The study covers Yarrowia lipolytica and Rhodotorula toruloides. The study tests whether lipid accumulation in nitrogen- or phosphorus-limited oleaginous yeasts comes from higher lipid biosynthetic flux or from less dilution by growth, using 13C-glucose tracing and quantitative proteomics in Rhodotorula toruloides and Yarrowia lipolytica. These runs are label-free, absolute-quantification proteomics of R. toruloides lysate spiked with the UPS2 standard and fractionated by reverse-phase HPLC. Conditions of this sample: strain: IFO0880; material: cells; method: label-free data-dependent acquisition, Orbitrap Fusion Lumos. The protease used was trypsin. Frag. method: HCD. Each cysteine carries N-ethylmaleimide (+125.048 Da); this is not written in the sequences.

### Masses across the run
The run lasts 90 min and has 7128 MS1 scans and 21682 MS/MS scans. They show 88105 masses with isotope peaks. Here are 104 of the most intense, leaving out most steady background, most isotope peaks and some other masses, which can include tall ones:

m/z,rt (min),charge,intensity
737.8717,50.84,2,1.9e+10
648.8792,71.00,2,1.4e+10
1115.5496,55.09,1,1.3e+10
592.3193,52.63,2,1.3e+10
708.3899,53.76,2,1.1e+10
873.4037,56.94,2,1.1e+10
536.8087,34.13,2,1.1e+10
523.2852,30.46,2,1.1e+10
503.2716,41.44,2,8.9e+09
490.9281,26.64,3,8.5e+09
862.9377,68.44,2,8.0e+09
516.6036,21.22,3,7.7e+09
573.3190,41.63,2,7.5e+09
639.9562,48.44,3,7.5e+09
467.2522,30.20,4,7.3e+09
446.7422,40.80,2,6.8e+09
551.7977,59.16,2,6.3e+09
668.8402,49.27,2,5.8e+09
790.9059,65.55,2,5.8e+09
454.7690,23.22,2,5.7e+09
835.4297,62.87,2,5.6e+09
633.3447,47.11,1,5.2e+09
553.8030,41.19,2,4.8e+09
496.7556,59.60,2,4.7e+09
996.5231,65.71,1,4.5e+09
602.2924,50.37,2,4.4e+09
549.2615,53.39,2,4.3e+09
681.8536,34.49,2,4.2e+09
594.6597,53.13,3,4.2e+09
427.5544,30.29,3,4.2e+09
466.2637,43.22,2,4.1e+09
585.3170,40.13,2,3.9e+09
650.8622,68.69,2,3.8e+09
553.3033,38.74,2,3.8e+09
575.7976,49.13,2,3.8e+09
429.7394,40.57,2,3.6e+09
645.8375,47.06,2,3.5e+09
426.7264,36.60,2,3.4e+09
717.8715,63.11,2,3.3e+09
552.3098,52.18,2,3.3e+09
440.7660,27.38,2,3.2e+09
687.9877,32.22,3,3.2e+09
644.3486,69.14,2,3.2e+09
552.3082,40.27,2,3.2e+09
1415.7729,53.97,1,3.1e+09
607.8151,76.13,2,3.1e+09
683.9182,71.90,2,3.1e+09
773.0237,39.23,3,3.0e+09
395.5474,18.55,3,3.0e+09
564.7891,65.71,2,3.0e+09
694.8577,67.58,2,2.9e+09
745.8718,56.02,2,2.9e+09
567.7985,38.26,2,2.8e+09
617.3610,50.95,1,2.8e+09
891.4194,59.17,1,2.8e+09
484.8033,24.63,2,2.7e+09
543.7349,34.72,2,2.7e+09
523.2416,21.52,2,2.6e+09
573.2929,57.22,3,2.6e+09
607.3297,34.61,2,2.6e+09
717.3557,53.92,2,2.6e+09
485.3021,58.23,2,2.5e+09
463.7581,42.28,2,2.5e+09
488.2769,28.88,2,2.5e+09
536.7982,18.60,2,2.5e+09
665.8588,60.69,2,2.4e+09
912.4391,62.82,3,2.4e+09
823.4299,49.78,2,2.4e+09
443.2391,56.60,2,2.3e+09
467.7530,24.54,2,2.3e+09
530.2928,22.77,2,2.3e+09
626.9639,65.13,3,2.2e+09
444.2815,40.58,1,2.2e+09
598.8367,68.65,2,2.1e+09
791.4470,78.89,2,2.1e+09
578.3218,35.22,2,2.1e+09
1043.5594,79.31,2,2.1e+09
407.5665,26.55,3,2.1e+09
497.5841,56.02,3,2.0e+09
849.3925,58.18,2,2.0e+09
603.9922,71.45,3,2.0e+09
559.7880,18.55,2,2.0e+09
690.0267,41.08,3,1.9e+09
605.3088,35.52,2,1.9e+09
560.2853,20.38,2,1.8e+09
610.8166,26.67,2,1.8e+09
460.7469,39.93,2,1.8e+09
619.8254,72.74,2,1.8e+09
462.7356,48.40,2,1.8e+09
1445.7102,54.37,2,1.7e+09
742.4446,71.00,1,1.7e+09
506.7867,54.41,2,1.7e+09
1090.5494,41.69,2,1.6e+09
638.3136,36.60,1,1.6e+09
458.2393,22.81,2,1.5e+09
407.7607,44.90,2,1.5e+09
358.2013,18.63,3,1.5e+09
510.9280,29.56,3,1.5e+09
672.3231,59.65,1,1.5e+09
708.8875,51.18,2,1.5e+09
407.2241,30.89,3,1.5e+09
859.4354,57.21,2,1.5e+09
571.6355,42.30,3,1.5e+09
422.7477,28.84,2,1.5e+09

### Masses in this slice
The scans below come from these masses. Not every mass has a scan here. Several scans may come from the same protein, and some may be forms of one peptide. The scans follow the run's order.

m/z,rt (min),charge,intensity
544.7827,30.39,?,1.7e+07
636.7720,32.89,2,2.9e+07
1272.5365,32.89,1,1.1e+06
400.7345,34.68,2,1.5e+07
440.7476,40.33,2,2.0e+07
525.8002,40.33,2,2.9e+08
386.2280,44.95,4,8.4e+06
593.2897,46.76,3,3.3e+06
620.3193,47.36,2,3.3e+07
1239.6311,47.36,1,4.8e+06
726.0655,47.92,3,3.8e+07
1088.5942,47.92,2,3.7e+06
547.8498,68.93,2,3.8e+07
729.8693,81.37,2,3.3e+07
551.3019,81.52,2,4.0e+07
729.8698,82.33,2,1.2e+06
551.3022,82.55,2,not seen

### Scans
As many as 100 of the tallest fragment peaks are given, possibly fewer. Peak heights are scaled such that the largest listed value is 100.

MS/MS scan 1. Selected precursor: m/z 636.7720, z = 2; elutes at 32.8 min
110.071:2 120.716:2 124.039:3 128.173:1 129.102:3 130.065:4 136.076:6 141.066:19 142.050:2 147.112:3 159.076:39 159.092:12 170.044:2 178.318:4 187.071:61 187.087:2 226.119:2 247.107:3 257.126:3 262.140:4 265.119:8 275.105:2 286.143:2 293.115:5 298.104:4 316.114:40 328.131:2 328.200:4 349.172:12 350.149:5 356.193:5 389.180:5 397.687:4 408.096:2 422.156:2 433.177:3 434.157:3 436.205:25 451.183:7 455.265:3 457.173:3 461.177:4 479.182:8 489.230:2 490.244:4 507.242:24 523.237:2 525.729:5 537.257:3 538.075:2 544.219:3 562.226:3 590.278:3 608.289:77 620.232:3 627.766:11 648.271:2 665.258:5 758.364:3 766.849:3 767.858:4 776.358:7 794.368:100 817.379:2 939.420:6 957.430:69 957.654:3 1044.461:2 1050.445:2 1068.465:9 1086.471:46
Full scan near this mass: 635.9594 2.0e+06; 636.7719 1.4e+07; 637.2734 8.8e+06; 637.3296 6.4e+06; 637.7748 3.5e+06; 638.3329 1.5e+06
Call: GEEYWTASSDK
ID confidence: high
From: BY PROTMAP: gi|647401616|emb|CDR47978.1| RHTO0S15e04522g1_1 [Rhodosporidium toruloides] (FGENESH: predicted gene_7.352, A0A0K3CLL9)
Annotated peaks:
794.368  y7
608.289  y6
957.430  y8
187.071  b2
1086.471  y9
316.114  b3
159.076  a2
436.205  y4
507.242  y5
349.172  y3
159.092  imm. W
627.766  parent-H2O²⁺
1068.465  y9-H2O
479.182  b4
265.119  internal EY-CO
451.183  a4
776.358  y7-H2O
136.076  imm. Y
939.420  y8-H2O
665.258  b5
350.149  internal YW
293.115  internal EY
397.687  y7²⁺
262.140  y2
298.104  b3-H2O
129.102  y1-H2O
147.112  y1
590.278  y6-H2O
489.230  y5-H2O
422.156  internal EEY
275.105  internal EY-H2O

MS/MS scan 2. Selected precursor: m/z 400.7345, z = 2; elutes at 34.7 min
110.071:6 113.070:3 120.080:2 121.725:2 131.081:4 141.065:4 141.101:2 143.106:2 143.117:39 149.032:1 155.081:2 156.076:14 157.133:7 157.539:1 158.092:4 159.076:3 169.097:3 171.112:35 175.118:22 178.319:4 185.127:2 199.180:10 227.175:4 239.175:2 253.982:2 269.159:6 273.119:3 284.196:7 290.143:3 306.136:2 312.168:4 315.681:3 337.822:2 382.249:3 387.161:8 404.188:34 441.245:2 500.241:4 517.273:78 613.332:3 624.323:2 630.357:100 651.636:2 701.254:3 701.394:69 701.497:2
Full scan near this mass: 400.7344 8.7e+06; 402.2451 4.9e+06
Call: VAILNDR
ID confidence: high
From: Succinate--CoA ligase [ADP-forming] subunit beta, mitochondrial (FGENESH: predicted gene_8.240, A0A0K3CFM7)
Annotated peaks:
630.357  y5
517.273  y4
701.394  y6
143.117  a2
171.112  b2
404.188  y3
175.118  y1
199.180  internal IL-CO
387.161  y3-NH3
157.133  internal AI-CO
284.196  b3
158.092  y1-NH3
500.241  y4-NH3
227.175  internal IL
613.332  y5-NH3
315.681  y5²⁺
290.143  y2
273.119  y2-NH3
185.127  internal AI

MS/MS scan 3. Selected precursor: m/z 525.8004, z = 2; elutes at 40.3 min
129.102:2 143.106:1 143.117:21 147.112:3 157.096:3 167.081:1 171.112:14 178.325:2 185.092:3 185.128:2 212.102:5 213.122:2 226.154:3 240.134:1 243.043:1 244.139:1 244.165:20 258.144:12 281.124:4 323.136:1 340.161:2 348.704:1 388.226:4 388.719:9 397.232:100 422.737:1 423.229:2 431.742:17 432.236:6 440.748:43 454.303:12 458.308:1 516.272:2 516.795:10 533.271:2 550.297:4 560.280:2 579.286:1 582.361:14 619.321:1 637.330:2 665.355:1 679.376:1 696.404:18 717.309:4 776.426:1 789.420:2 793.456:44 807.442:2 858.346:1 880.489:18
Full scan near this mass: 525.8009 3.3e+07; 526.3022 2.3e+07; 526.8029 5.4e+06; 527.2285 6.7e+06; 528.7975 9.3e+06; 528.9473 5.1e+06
Call: GLSPNGAPLPK
ID confidence: high
From: BY PROTMAP: gi|647401616|emb|CDR47978.1| RHTO0S15e04522g1_1 [Rhodosporidium toruloides] (FGENESH: predicted gene_7.352, A0A0K3CLL9)
Annotated peaks:
397.232  y8²⁺
793.456  y8
440.748  y9²⁺
143.117  a2
244.165  y2
880.489  y9
696.404  y7
431.742  y9-H2O²⁺
582.361  y6
171.112  b2
258.144  b3
454.303  y4
516.795  parent-H2O²⁺
388.719  y8-NH3²⁺
432.236  y9-NH3²⁺
212.102  internal PN
550.297  internal PNGAPL
157.096  internal SP-CO
185.092  internal SP
147.112  y1
226.154  y2-H2O
789.420  b9-H2O
129.102  y1-H2O
340.161  internal PNGA
807.442  b9
348.704  y7²⁺
679.376  y7-NH3
579.286  b7-H2O
240.134  b3-H2O
776.426  y8-NH3
167.081  internal SP-H2O

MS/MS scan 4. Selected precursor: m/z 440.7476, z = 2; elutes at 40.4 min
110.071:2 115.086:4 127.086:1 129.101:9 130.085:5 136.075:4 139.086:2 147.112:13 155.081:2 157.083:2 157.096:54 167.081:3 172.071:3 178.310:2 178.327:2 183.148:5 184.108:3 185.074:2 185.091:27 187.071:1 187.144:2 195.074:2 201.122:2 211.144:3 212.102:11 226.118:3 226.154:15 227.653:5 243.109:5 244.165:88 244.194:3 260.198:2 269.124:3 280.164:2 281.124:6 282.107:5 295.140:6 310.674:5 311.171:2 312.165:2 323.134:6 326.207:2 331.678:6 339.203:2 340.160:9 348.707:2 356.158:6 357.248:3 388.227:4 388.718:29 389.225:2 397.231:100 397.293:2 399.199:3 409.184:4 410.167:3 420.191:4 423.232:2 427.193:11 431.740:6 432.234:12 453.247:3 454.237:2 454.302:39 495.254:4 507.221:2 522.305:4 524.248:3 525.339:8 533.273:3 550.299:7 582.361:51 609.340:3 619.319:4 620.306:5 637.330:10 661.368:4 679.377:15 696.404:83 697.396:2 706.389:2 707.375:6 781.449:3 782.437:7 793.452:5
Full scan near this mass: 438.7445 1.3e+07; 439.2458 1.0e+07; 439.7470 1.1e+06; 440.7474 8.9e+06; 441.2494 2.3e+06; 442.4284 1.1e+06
Against scan 3, this peptide measures about 170.11 Da lighter. The two peak together, so the shorter may have broken off the longer in the ion source. Shared peaks include that scan's y1, y2, y4, y6, y7, y7²⁺, y8 and y8²⁺. Moved by the same mass: that scan's b9 to 637.330 (b7 here).
Call: SPNGAPLPK
ID confidence: high
From: BY PROTMAP: gi|647401616|emb|CDR47978.1| RHTO0S15e04522g1_1 [Rhodosporidium toruloides] (FGENESH: predicted gene_7.352, A0A0K3CLL9)
Annotated peaks:
397.231  y8²⁺
244.165  y2
696.404  y7
157.096  a2
582.361  y6
454.302  y4
388.718  y8-NH3²⁺
185.091  b2
226.154  y2-H2O
679.377  y7-NH3
147.112  y1
432.234  parent-NH3²⁺
427.193  b5
212.102  internal PN
637.330  b7
129.101  y1-H2O
340.160  internal PNGA
525.339  y5
550.299  internal PNGAPL
356.158  b4
431.740  parent-H2O²⁺
281.124  b3-H2O
282.107  b3-NH3
130.085  y1-NH3
243.109  internal NGA
227.653  y4²⁺
620.306  b7-NH3
793.452  y8
183.148  internal PL-CO
619.319  b7-H2O
409.184  b5-H2O
172.071  internal NG
211.144  internal PL
357.248  y3
524.248  b6
399.199  a5
269.124  internal PNG
410.167  b5-NH3
167.081  b2-H2O
184.108  internal PN-CO
226.118  internal GAP
339.203  internal GAPL
348.707  y7²⁺
507.221  b6-NH3

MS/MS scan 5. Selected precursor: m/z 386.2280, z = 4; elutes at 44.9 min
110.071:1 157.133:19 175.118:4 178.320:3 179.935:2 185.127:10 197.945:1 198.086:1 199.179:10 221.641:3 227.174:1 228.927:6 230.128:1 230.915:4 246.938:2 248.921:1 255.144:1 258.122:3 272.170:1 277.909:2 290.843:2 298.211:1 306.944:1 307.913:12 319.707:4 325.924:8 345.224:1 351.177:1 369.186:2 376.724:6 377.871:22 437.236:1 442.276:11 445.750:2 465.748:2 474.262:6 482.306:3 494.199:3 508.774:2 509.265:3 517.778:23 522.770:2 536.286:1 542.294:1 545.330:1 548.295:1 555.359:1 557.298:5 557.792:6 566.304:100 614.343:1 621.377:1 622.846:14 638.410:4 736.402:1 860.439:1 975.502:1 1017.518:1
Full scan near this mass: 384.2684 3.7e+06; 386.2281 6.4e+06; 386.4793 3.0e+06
Call: LAIIPSGHDRPLPR
ID confidence: high
From: tRNA-splicing endonuclease subunit Sen54 N-terminal domain-containing protein (FGENESH: predicted gene_10.212, A0A0K3CIM4)
Annotated peaks:
566.304  y10²⁺
517.778  y9²⁺
377.871  y10³⁺
157.133  a2
622.846  y11²⁺
199.179  internal II-CO
185.127  b2
474.262  y8²⁺
557.792  y10-NH3²⁺
557.298  y10-H2O²⁺
175.118  y1
638.410  y5
319.707  y5²⁺
482.306  y4
494.199  internal PSGHD
509.265  y9-NH3²⁺
465.748  y8-NH3²⁺
369.186  internal DRP
445.750  y7²⁺
508.774  y9-H2O²⁺
227.174  internal II
255.144  y2-NH3
298.211  b3
1017.518  y9-NH3
437.236  y7-NH3²⁺
621.377  y5-NH3
110.071  imm. H
272.170  y2
736.402  y6-NH3

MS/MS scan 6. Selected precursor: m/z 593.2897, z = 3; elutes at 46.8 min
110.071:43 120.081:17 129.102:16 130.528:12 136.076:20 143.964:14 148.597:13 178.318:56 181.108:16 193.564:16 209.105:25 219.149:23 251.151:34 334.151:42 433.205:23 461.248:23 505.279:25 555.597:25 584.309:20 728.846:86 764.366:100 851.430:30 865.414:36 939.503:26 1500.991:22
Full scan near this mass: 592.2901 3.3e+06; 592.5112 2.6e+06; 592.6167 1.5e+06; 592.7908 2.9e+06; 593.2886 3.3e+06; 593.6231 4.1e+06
Call: not identified

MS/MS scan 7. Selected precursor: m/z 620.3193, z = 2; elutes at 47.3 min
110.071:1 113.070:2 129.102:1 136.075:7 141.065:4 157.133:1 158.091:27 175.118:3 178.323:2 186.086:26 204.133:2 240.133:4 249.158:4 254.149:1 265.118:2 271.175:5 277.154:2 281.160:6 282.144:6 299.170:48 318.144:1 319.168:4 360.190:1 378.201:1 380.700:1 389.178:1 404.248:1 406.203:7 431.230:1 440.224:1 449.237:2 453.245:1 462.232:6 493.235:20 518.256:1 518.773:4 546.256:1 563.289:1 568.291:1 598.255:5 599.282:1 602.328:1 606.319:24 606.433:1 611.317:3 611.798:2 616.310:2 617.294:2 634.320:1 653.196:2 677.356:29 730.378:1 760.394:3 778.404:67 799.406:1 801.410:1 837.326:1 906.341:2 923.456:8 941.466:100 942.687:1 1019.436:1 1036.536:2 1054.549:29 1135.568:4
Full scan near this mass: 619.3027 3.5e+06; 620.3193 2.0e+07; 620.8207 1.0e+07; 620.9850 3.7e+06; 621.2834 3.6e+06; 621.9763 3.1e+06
Call: NALYTALSSGSR
ID confidence: high
From: tRNA-splicing endonuclease subunit Sen54 N-terminal domain-containing protein (FGENESH: predicted gene_10.212, A0A0K3CIM4)
Annotated peaks:
941.466  y9
778.404  y8
299.170  b3
677.356  y7
1054.549  y10
158.091  a2
186.086  b2
606.319  y6
493.235  y5
923.456  y9-H2O
406.203  y4
136.075  imm. Y
281.160  b3-H2O
282.144  b3-NH3
462.232  b4
271.175  a3
518.773  y10-H2O²⁺
249.158  internal LY-CO
319.168  y3
611.317  parent-H2O²⁺
760.394  y8-H2O
175.118  y1
277.154  internal LY
616.310  b6-H2O
1036.536  y10-H2O
611.798  parent-NH3²⁺
449.237  internal ALYT
617.294  b6-NH3
265.118  internal YT
360.190  internal LYT-H2O
378.201  internal LYT
634.320  b6
380.700  y8-H2O²⁺
730.378  b7-NH3
546.256  b5-NH3
389.178  y4-NH3

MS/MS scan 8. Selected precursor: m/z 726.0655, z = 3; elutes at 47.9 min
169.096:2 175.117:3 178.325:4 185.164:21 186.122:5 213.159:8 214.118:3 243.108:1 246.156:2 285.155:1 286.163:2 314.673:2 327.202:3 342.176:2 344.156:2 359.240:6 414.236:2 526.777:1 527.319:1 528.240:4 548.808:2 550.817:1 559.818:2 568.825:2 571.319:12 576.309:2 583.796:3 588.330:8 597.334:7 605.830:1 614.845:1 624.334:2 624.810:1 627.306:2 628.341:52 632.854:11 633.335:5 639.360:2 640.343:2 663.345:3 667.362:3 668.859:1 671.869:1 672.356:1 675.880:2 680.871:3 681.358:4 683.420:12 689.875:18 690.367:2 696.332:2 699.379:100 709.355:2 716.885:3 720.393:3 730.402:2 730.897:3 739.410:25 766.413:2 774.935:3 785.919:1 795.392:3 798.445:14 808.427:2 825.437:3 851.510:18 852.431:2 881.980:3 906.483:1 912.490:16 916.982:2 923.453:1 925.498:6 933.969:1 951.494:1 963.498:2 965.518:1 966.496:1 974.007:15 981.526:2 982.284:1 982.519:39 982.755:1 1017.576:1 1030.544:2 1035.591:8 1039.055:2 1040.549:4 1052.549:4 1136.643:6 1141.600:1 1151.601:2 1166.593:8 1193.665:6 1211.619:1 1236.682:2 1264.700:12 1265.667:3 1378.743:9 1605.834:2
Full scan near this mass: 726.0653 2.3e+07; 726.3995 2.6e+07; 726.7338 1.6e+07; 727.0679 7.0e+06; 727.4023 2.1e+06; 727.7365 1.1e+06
Call: VINSLRPAPSTGANVAGPDIAR
ID confidence: high
From: BY PROTMAP: gi|647401616|emb|CDR47978.1| RHTO0S15e04522g1_1 [Rhodosporidium toruloides] (FGENESH: predicted gene_7.352, A0A0K3CLL9)
Annotated peaks:
699.379  y7
628.341  y6
982.519  y20²⁺
739.410  b15²⁺
185.164  a2
689.875  b14²⁺
851.510  b8
912.490  y9
974.007  y20-NH3²⁺
798.445  y8
1264.700  b13
683.420  b6
571.319  y5
632.854  b13²⁺
1378.743  b14
213.159  b2
1035.591  b10
588.330  b12-H2O²⁺
597.334  b12²⁺
1193.665  b12
1136.643  b11
925.498  y19²⁺
359.240  y3
186.122  internal NV-CO
528.240  internal PSTGAN
1040.549  y11
720.393  parent-NH3³⁺
825.437  y17²⁺
680.871  b14-H2O²⁺
663.345  y14²⁺
175.117  y1
730.897  b15-NH3²⁺
774.935  b16²⁺
881.980  y18²⁺
214.118  internal NV
327.202  b3
559.818  b11-H2O²⁺
246.156  y2
286.163  y5²⁺
1039.055  y21²⁺
916.982  y19-NH3²⁺
314.673  y6²⁺
766.413  b16-NH3²⁺
730.402  b15-H2O²⁺
344.156  internal TGAN
1030.544  y21-NH3²⁺
568.825  b11²⁺
169.096  internal PA
624.334  b13-NH3²⁺
342.176  internal GANV
414.236  b4
1141.600  y12
243.108  internal GAN
527.319  b5
965.518  y10-H2O
1017.576  b10-H2O
966.496  y10-NH3
285.155  internal ANV

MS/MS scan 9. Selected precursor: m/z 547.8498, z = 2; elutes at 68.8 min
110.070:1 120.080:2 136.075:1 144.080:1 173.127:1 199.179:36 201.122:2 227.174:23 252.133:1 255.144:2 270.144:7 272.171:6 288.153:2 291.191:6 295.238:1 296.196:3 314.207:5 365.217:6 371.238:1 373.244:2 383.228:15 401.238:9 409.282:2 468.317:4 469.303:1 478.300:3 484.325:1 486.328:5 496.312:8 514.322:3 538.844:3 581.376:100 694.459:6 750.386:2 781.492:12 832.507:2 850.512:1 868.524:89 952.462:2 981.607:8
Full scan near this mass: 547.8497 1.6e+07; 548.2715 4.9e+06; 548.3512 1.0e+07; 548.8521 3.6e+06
Call: ILSSIPLVPR
ID confidence: medium
Runners-up: LLSSIPLVPR (very low)
These differ only by I and L, which have the same mass.
From: tRNA-splicing endonuclease subunit Sen54 N-terminal domain-containing protein (FGENESH: predicted gene_10.212, A0A0K3CIM4)
Annotated peaks (first sequence):
581.376  y5
868.524  y8
199.179  a2
227.174  b2
383.228  b4-H2O
781.492  y7
401.238  b4
981.607  y9
496.312  b5-H2O
270.144  internal LSS-H2O
272.171  y2
291.191  y5²⁺
694.459  y6
486.328  a5
314.207  b3
514.322  b5
538.844  parent-H2O²⁺
296.196  b3-H2O
288.153  internal LSS
255.144  y2-NH3
201.122  internal LS
373.244  a4
371.238  y3
484.325  y4
173.127  internal LS-CO
850.512  y8-H2O

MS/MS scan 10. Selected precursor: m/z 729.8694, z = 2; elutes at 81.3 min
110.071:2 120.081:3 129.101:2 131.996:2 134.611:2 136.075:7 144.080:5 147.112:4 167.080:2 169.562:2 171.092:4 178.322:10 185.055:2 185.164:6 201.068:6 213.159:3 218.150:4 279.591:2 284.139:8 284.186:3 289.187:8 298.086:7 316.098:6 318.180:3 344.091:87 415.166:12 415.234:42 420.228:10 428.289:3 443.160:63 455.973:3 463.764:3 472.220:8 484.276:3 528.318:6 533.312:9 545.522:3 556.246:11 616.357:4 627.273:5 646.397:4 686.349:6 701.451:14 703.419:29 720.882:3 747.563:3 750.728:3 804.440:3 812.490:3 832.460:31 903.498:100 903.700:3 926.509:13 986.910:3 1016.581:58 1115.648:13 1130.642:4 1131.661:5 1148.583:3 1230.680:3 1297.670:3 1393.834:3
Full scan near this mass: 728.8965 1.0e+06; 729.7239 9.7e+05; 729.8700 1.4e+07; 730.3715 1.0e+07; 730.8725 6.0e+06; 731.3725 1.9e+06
Call: CDVIAEGIIMAAK
ID confidence: high
From: Succinate--CoA ligase [ADP-forming] subunit beta, mitochondrial (FGENESH: predicted gene_8.240, A0A0K3CFM7)
Annotated peaks:
903.498  y9
344.091  b2
443.160  b3
1016.581  y10
415.234  internal GIIM
832.460  y8
703.419  y7
1115.648  y11
415.166  a3
556.246  b4
420.228  y4
533.312  y5
289.187  y3
185.164  internal VI-CO
201.068  a1
316.098  a2
218.150  y2
646.397  y6
147.112  y1
1230.680  y12
213.159  internal VI
129.101  y1-H2O

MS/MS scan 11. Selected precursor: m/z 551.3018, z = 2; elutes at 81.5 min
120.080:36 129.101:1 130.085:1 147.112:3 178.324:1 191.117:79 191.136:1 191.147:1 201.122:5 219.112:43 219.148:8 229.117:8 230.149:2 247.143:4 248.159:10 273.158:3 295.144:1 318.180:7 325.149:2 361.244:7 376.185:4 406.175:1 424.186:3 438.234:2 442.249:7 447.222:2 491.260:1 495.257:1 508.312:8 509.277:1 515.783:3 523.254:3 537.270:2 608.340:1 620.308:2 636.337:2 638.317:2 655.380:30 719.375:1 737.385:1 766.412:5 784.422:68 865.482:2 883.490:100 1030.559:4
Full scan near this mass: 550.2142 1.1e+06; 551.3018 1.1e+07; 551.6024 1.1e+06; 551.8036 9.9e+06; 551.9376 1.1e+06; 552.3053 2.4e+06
Call: AFVEFFLTK
ID confidence: high
From: BY PROTMAP: gi|647401616|emb|CDR47978.1| RHTO0S15e04522g1_1 [Rhodosporidium toruloides] (FGENESH: predicted gene_7.352, A0A0K3CLL9)
Annotated peaks:
883.490  y7
191.117  a2
784.422  y6
219.112  b2
120.080  imm. F
655.380  y5
248.159  y2
219.148  internal FV-CO
508.312  y4
229.117  internal VE
318.180  b3
361.244  y3
442.249  y7²⁺
766.412  y6-H2O
201.122  internal VE-CO
247.143  internal FV
376.185  internal FVE
1030.559  y8
424.186  internal EFF
147.112  y1
515.783  y8²⁺
523.254  internal FVEF
865.482  y7-H2O
537.270  internal EFFL
447.222  b4
230.149  y2-H2O
129.101  y1-H2O
406.175  internal EFF-H2O
295.144  internal FF
509.277  internal FFLT
130.085  y1-NH3

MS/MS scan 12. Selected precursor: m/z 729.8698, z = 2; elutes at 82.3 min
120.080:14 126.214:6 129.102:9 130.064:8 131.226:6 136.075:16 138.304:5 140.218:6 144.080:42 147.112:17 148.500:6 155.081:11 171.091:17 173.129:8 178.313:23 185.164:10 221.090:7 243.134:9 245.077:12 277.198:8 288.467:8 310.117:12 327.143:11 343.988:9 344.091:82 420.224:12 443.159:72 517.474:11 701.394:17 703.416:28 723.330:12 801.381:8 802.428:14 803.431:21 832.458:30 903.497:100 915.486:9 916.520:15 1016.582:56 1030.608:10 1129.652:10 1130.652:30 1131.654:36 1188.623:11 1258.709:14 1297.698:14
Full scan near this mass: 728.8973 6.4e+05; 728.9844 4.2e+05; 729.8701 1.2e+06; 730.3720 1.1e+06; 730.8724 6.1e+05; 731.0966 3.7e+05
Same precursor as scan 10. The peaks in common include scan 10's b2, b3, y1, y4, y7, y8, y9 and y10.
Call: CDVIAEGIIMAAK
ID confidence: high
From: Succinate--CoA ligase [ADP-forming] subunit beta, mitochondrial (FGENESH: predicted gene_8.240, A0A0K3CFM7)
Annotated peaks:
903.497  y9
344.091  b2
443.159  b3
1016.582  y10
832.458  y8
703.416  y7
147.112  y1
420.224  y4
129.102  y1-H2O

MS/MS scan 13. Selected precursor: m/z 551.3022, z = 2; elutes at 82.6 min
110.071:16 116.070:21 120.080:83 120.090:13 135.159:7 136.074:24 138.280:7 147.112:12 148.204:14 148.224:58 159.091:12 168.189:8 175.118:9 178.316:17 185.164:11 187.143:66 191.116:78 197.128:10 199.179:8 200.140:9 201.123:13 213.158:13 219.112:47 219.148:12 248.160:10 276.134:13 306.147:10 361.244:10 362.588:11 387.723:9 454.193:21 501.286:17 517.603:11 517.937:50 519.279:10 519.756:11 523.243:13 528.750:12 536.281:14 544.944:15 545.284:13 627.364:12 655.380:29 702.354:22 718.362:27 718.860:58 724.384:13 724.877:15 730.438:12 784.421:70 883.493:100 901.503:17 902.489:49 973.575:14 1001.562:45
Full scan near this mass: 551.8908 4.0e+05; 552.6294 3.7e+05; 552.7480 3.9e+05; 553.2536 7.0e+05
Same precursor as scan 11. The peaks in common include that scan's b2, y1, y2, y3, y5, y6 and y7.
Call: AFVEFFLTK
ID confidence: high
From: BY PROTMAP: gi|647401616|emb|CDR47978.1| RHTO0S15e04522g1_1 [Rhodosporidium toruloides] (FGENESH: predicted gene_7.352, A0A0K3CLL9)
Annotated peaks:
883.493  y7
120.080  imm. F
191.116  a2
784.421  y6
219.112  b2
655.380  y5
147.112  y1
361.244  y3
248.160  y2

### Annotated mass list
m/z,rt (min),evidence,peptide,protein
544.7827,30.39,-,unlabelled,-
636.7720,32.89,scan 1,GEEYWTASSDK,BY PROTMAP: gi|647401616|emb|CDR47978.1| RHTO0S15e04522g1_1 [Rhodosporidium toruloides] (A0A0K3CLL9)
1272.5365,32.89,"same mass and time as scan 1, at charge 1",GEEYWTASSDK,BY PROTMAP: gi|647401616|emb|CDR47978.1| RHTO0S15e04522g1_1 [Rhodosporidium toruloides] (A0A0K3CLL9)
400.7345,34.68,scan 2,VAILNDR,"Succinate--CoA ligase [ADP-forming] subunit beta, mitochondrial (A0A0K3CFM7)"
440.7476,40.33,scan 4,SPNGAPLPK,BY PROTMAP: gi|647401616|emb|CDR47978.1| RHTO0S15e04522g1_1 [Rhodosporidium toruloides] (A0A0K3CLL9)
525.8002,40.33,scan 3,GLSPNGAPLPK,BY PROTMAP: gi|647401616|emb|CDR47978.1| RHTO0S15e04522g1_1 [Rhodosporidium toruloides] (A0A0K3CLL9)
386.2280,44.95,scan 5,LAIIPSGHDRPLPR,tRNA-splicing endonuclease subunit Sen54 N-terminal domain-containing protein (A0A0K3CIM4)
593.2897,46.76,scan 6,unlabelled,-
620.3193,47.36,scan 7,NALYTALSSGSR,tRNA-splicing endonuclease subunit Sen54 N-terminal domain-containing protein (A0A0K3CIM4)
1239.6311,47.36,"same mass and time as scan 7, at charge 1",NALYTALSSGSR,tRNA-splicing endonuclease subunit Sen54 N-terminal domain-containing protein (A0A0K3CIM4)
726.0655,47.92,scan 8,VINSLRPAPSTGANVAGPDIAR,BY PROTMAP: gi|647401616|emb|CDR47978.1| RHTO0S15e04522g1_1 [Rhodosporidium toruloides] (A0A0K3CLL9)
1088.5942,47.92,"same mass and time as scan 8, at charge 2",VINSLRPAPSTGANVAGPDIAR,BY PROTMAP: gi|647401616|emb|CDR47978.1| RHTO0S15e04522g1_1 [Rhodosporidium toruloides] (A0A0K3CLL9)
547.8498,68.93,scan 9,ILSSIPLVPR (I or L uncertain),tRNA-splicing endonuclease subunit Sen54 N-terminal domain-containing protein (A0A0K3CIM4)
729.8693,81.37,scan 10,CDVIAEGIIMAAK,"Succinate--CoA ligase [ADP-forming] subunit beta, mitochondrial (A0A0K3CFM7)"
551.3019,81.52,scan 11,AFVEFFLTK,BY PROTMAP: gi|647401616|emb|CDR47978.1| RHTO0S15e04522g1_1 [Rhodosporidium toruloides] (A0A0K3CLL9)
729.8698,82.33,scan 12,CDVIAEGIIMAAK,"Succinate--CoA ligase [ADP-forming] subunit beta, mitochondrial (A0A0K3CFM7)"
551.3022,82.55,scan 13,AFVEFFLTK,BY PROTMAP: gi|647401616|emb|CDR47978.1| RHTO0S15e04522g1_1 [Rhodosporidium toruloides] (A0A0K3CLL9)

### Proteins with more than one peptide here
- Scans 1, 3, 4, 8, 11 and 13: 5 peptides of BY PROTMAP: gi|647401616|emb|CDR47978.1| RHTO0S15e04522g1_1 [Rhodosporidium toruloides] (FGENESH: predicted gene_7.352, A0A0K3CLL9). These scans cover residues 128-138, 319-351 and 478-486 of its 633 residues.
- Scans 2, 10 and 12: 2 peptides of Succinate--CoA ligase [ADP-forming] subunit beta, mitochondrial (FGENESH: predicted gene_8.240, A0A0K3CFM7). These scans cover residues 144-150 and 359-371 of its 420 residues.
- Scans 5, 7 and 9: 3 peptides of tRNA-splicing endonuclease subunit Sen54 N-terminal domain-containing protein (FGENESH: predicted gene_10.212, A0A0K3CIM4). These scans cover residues 86-97, 301-314 and 443-452 of its 517 residues.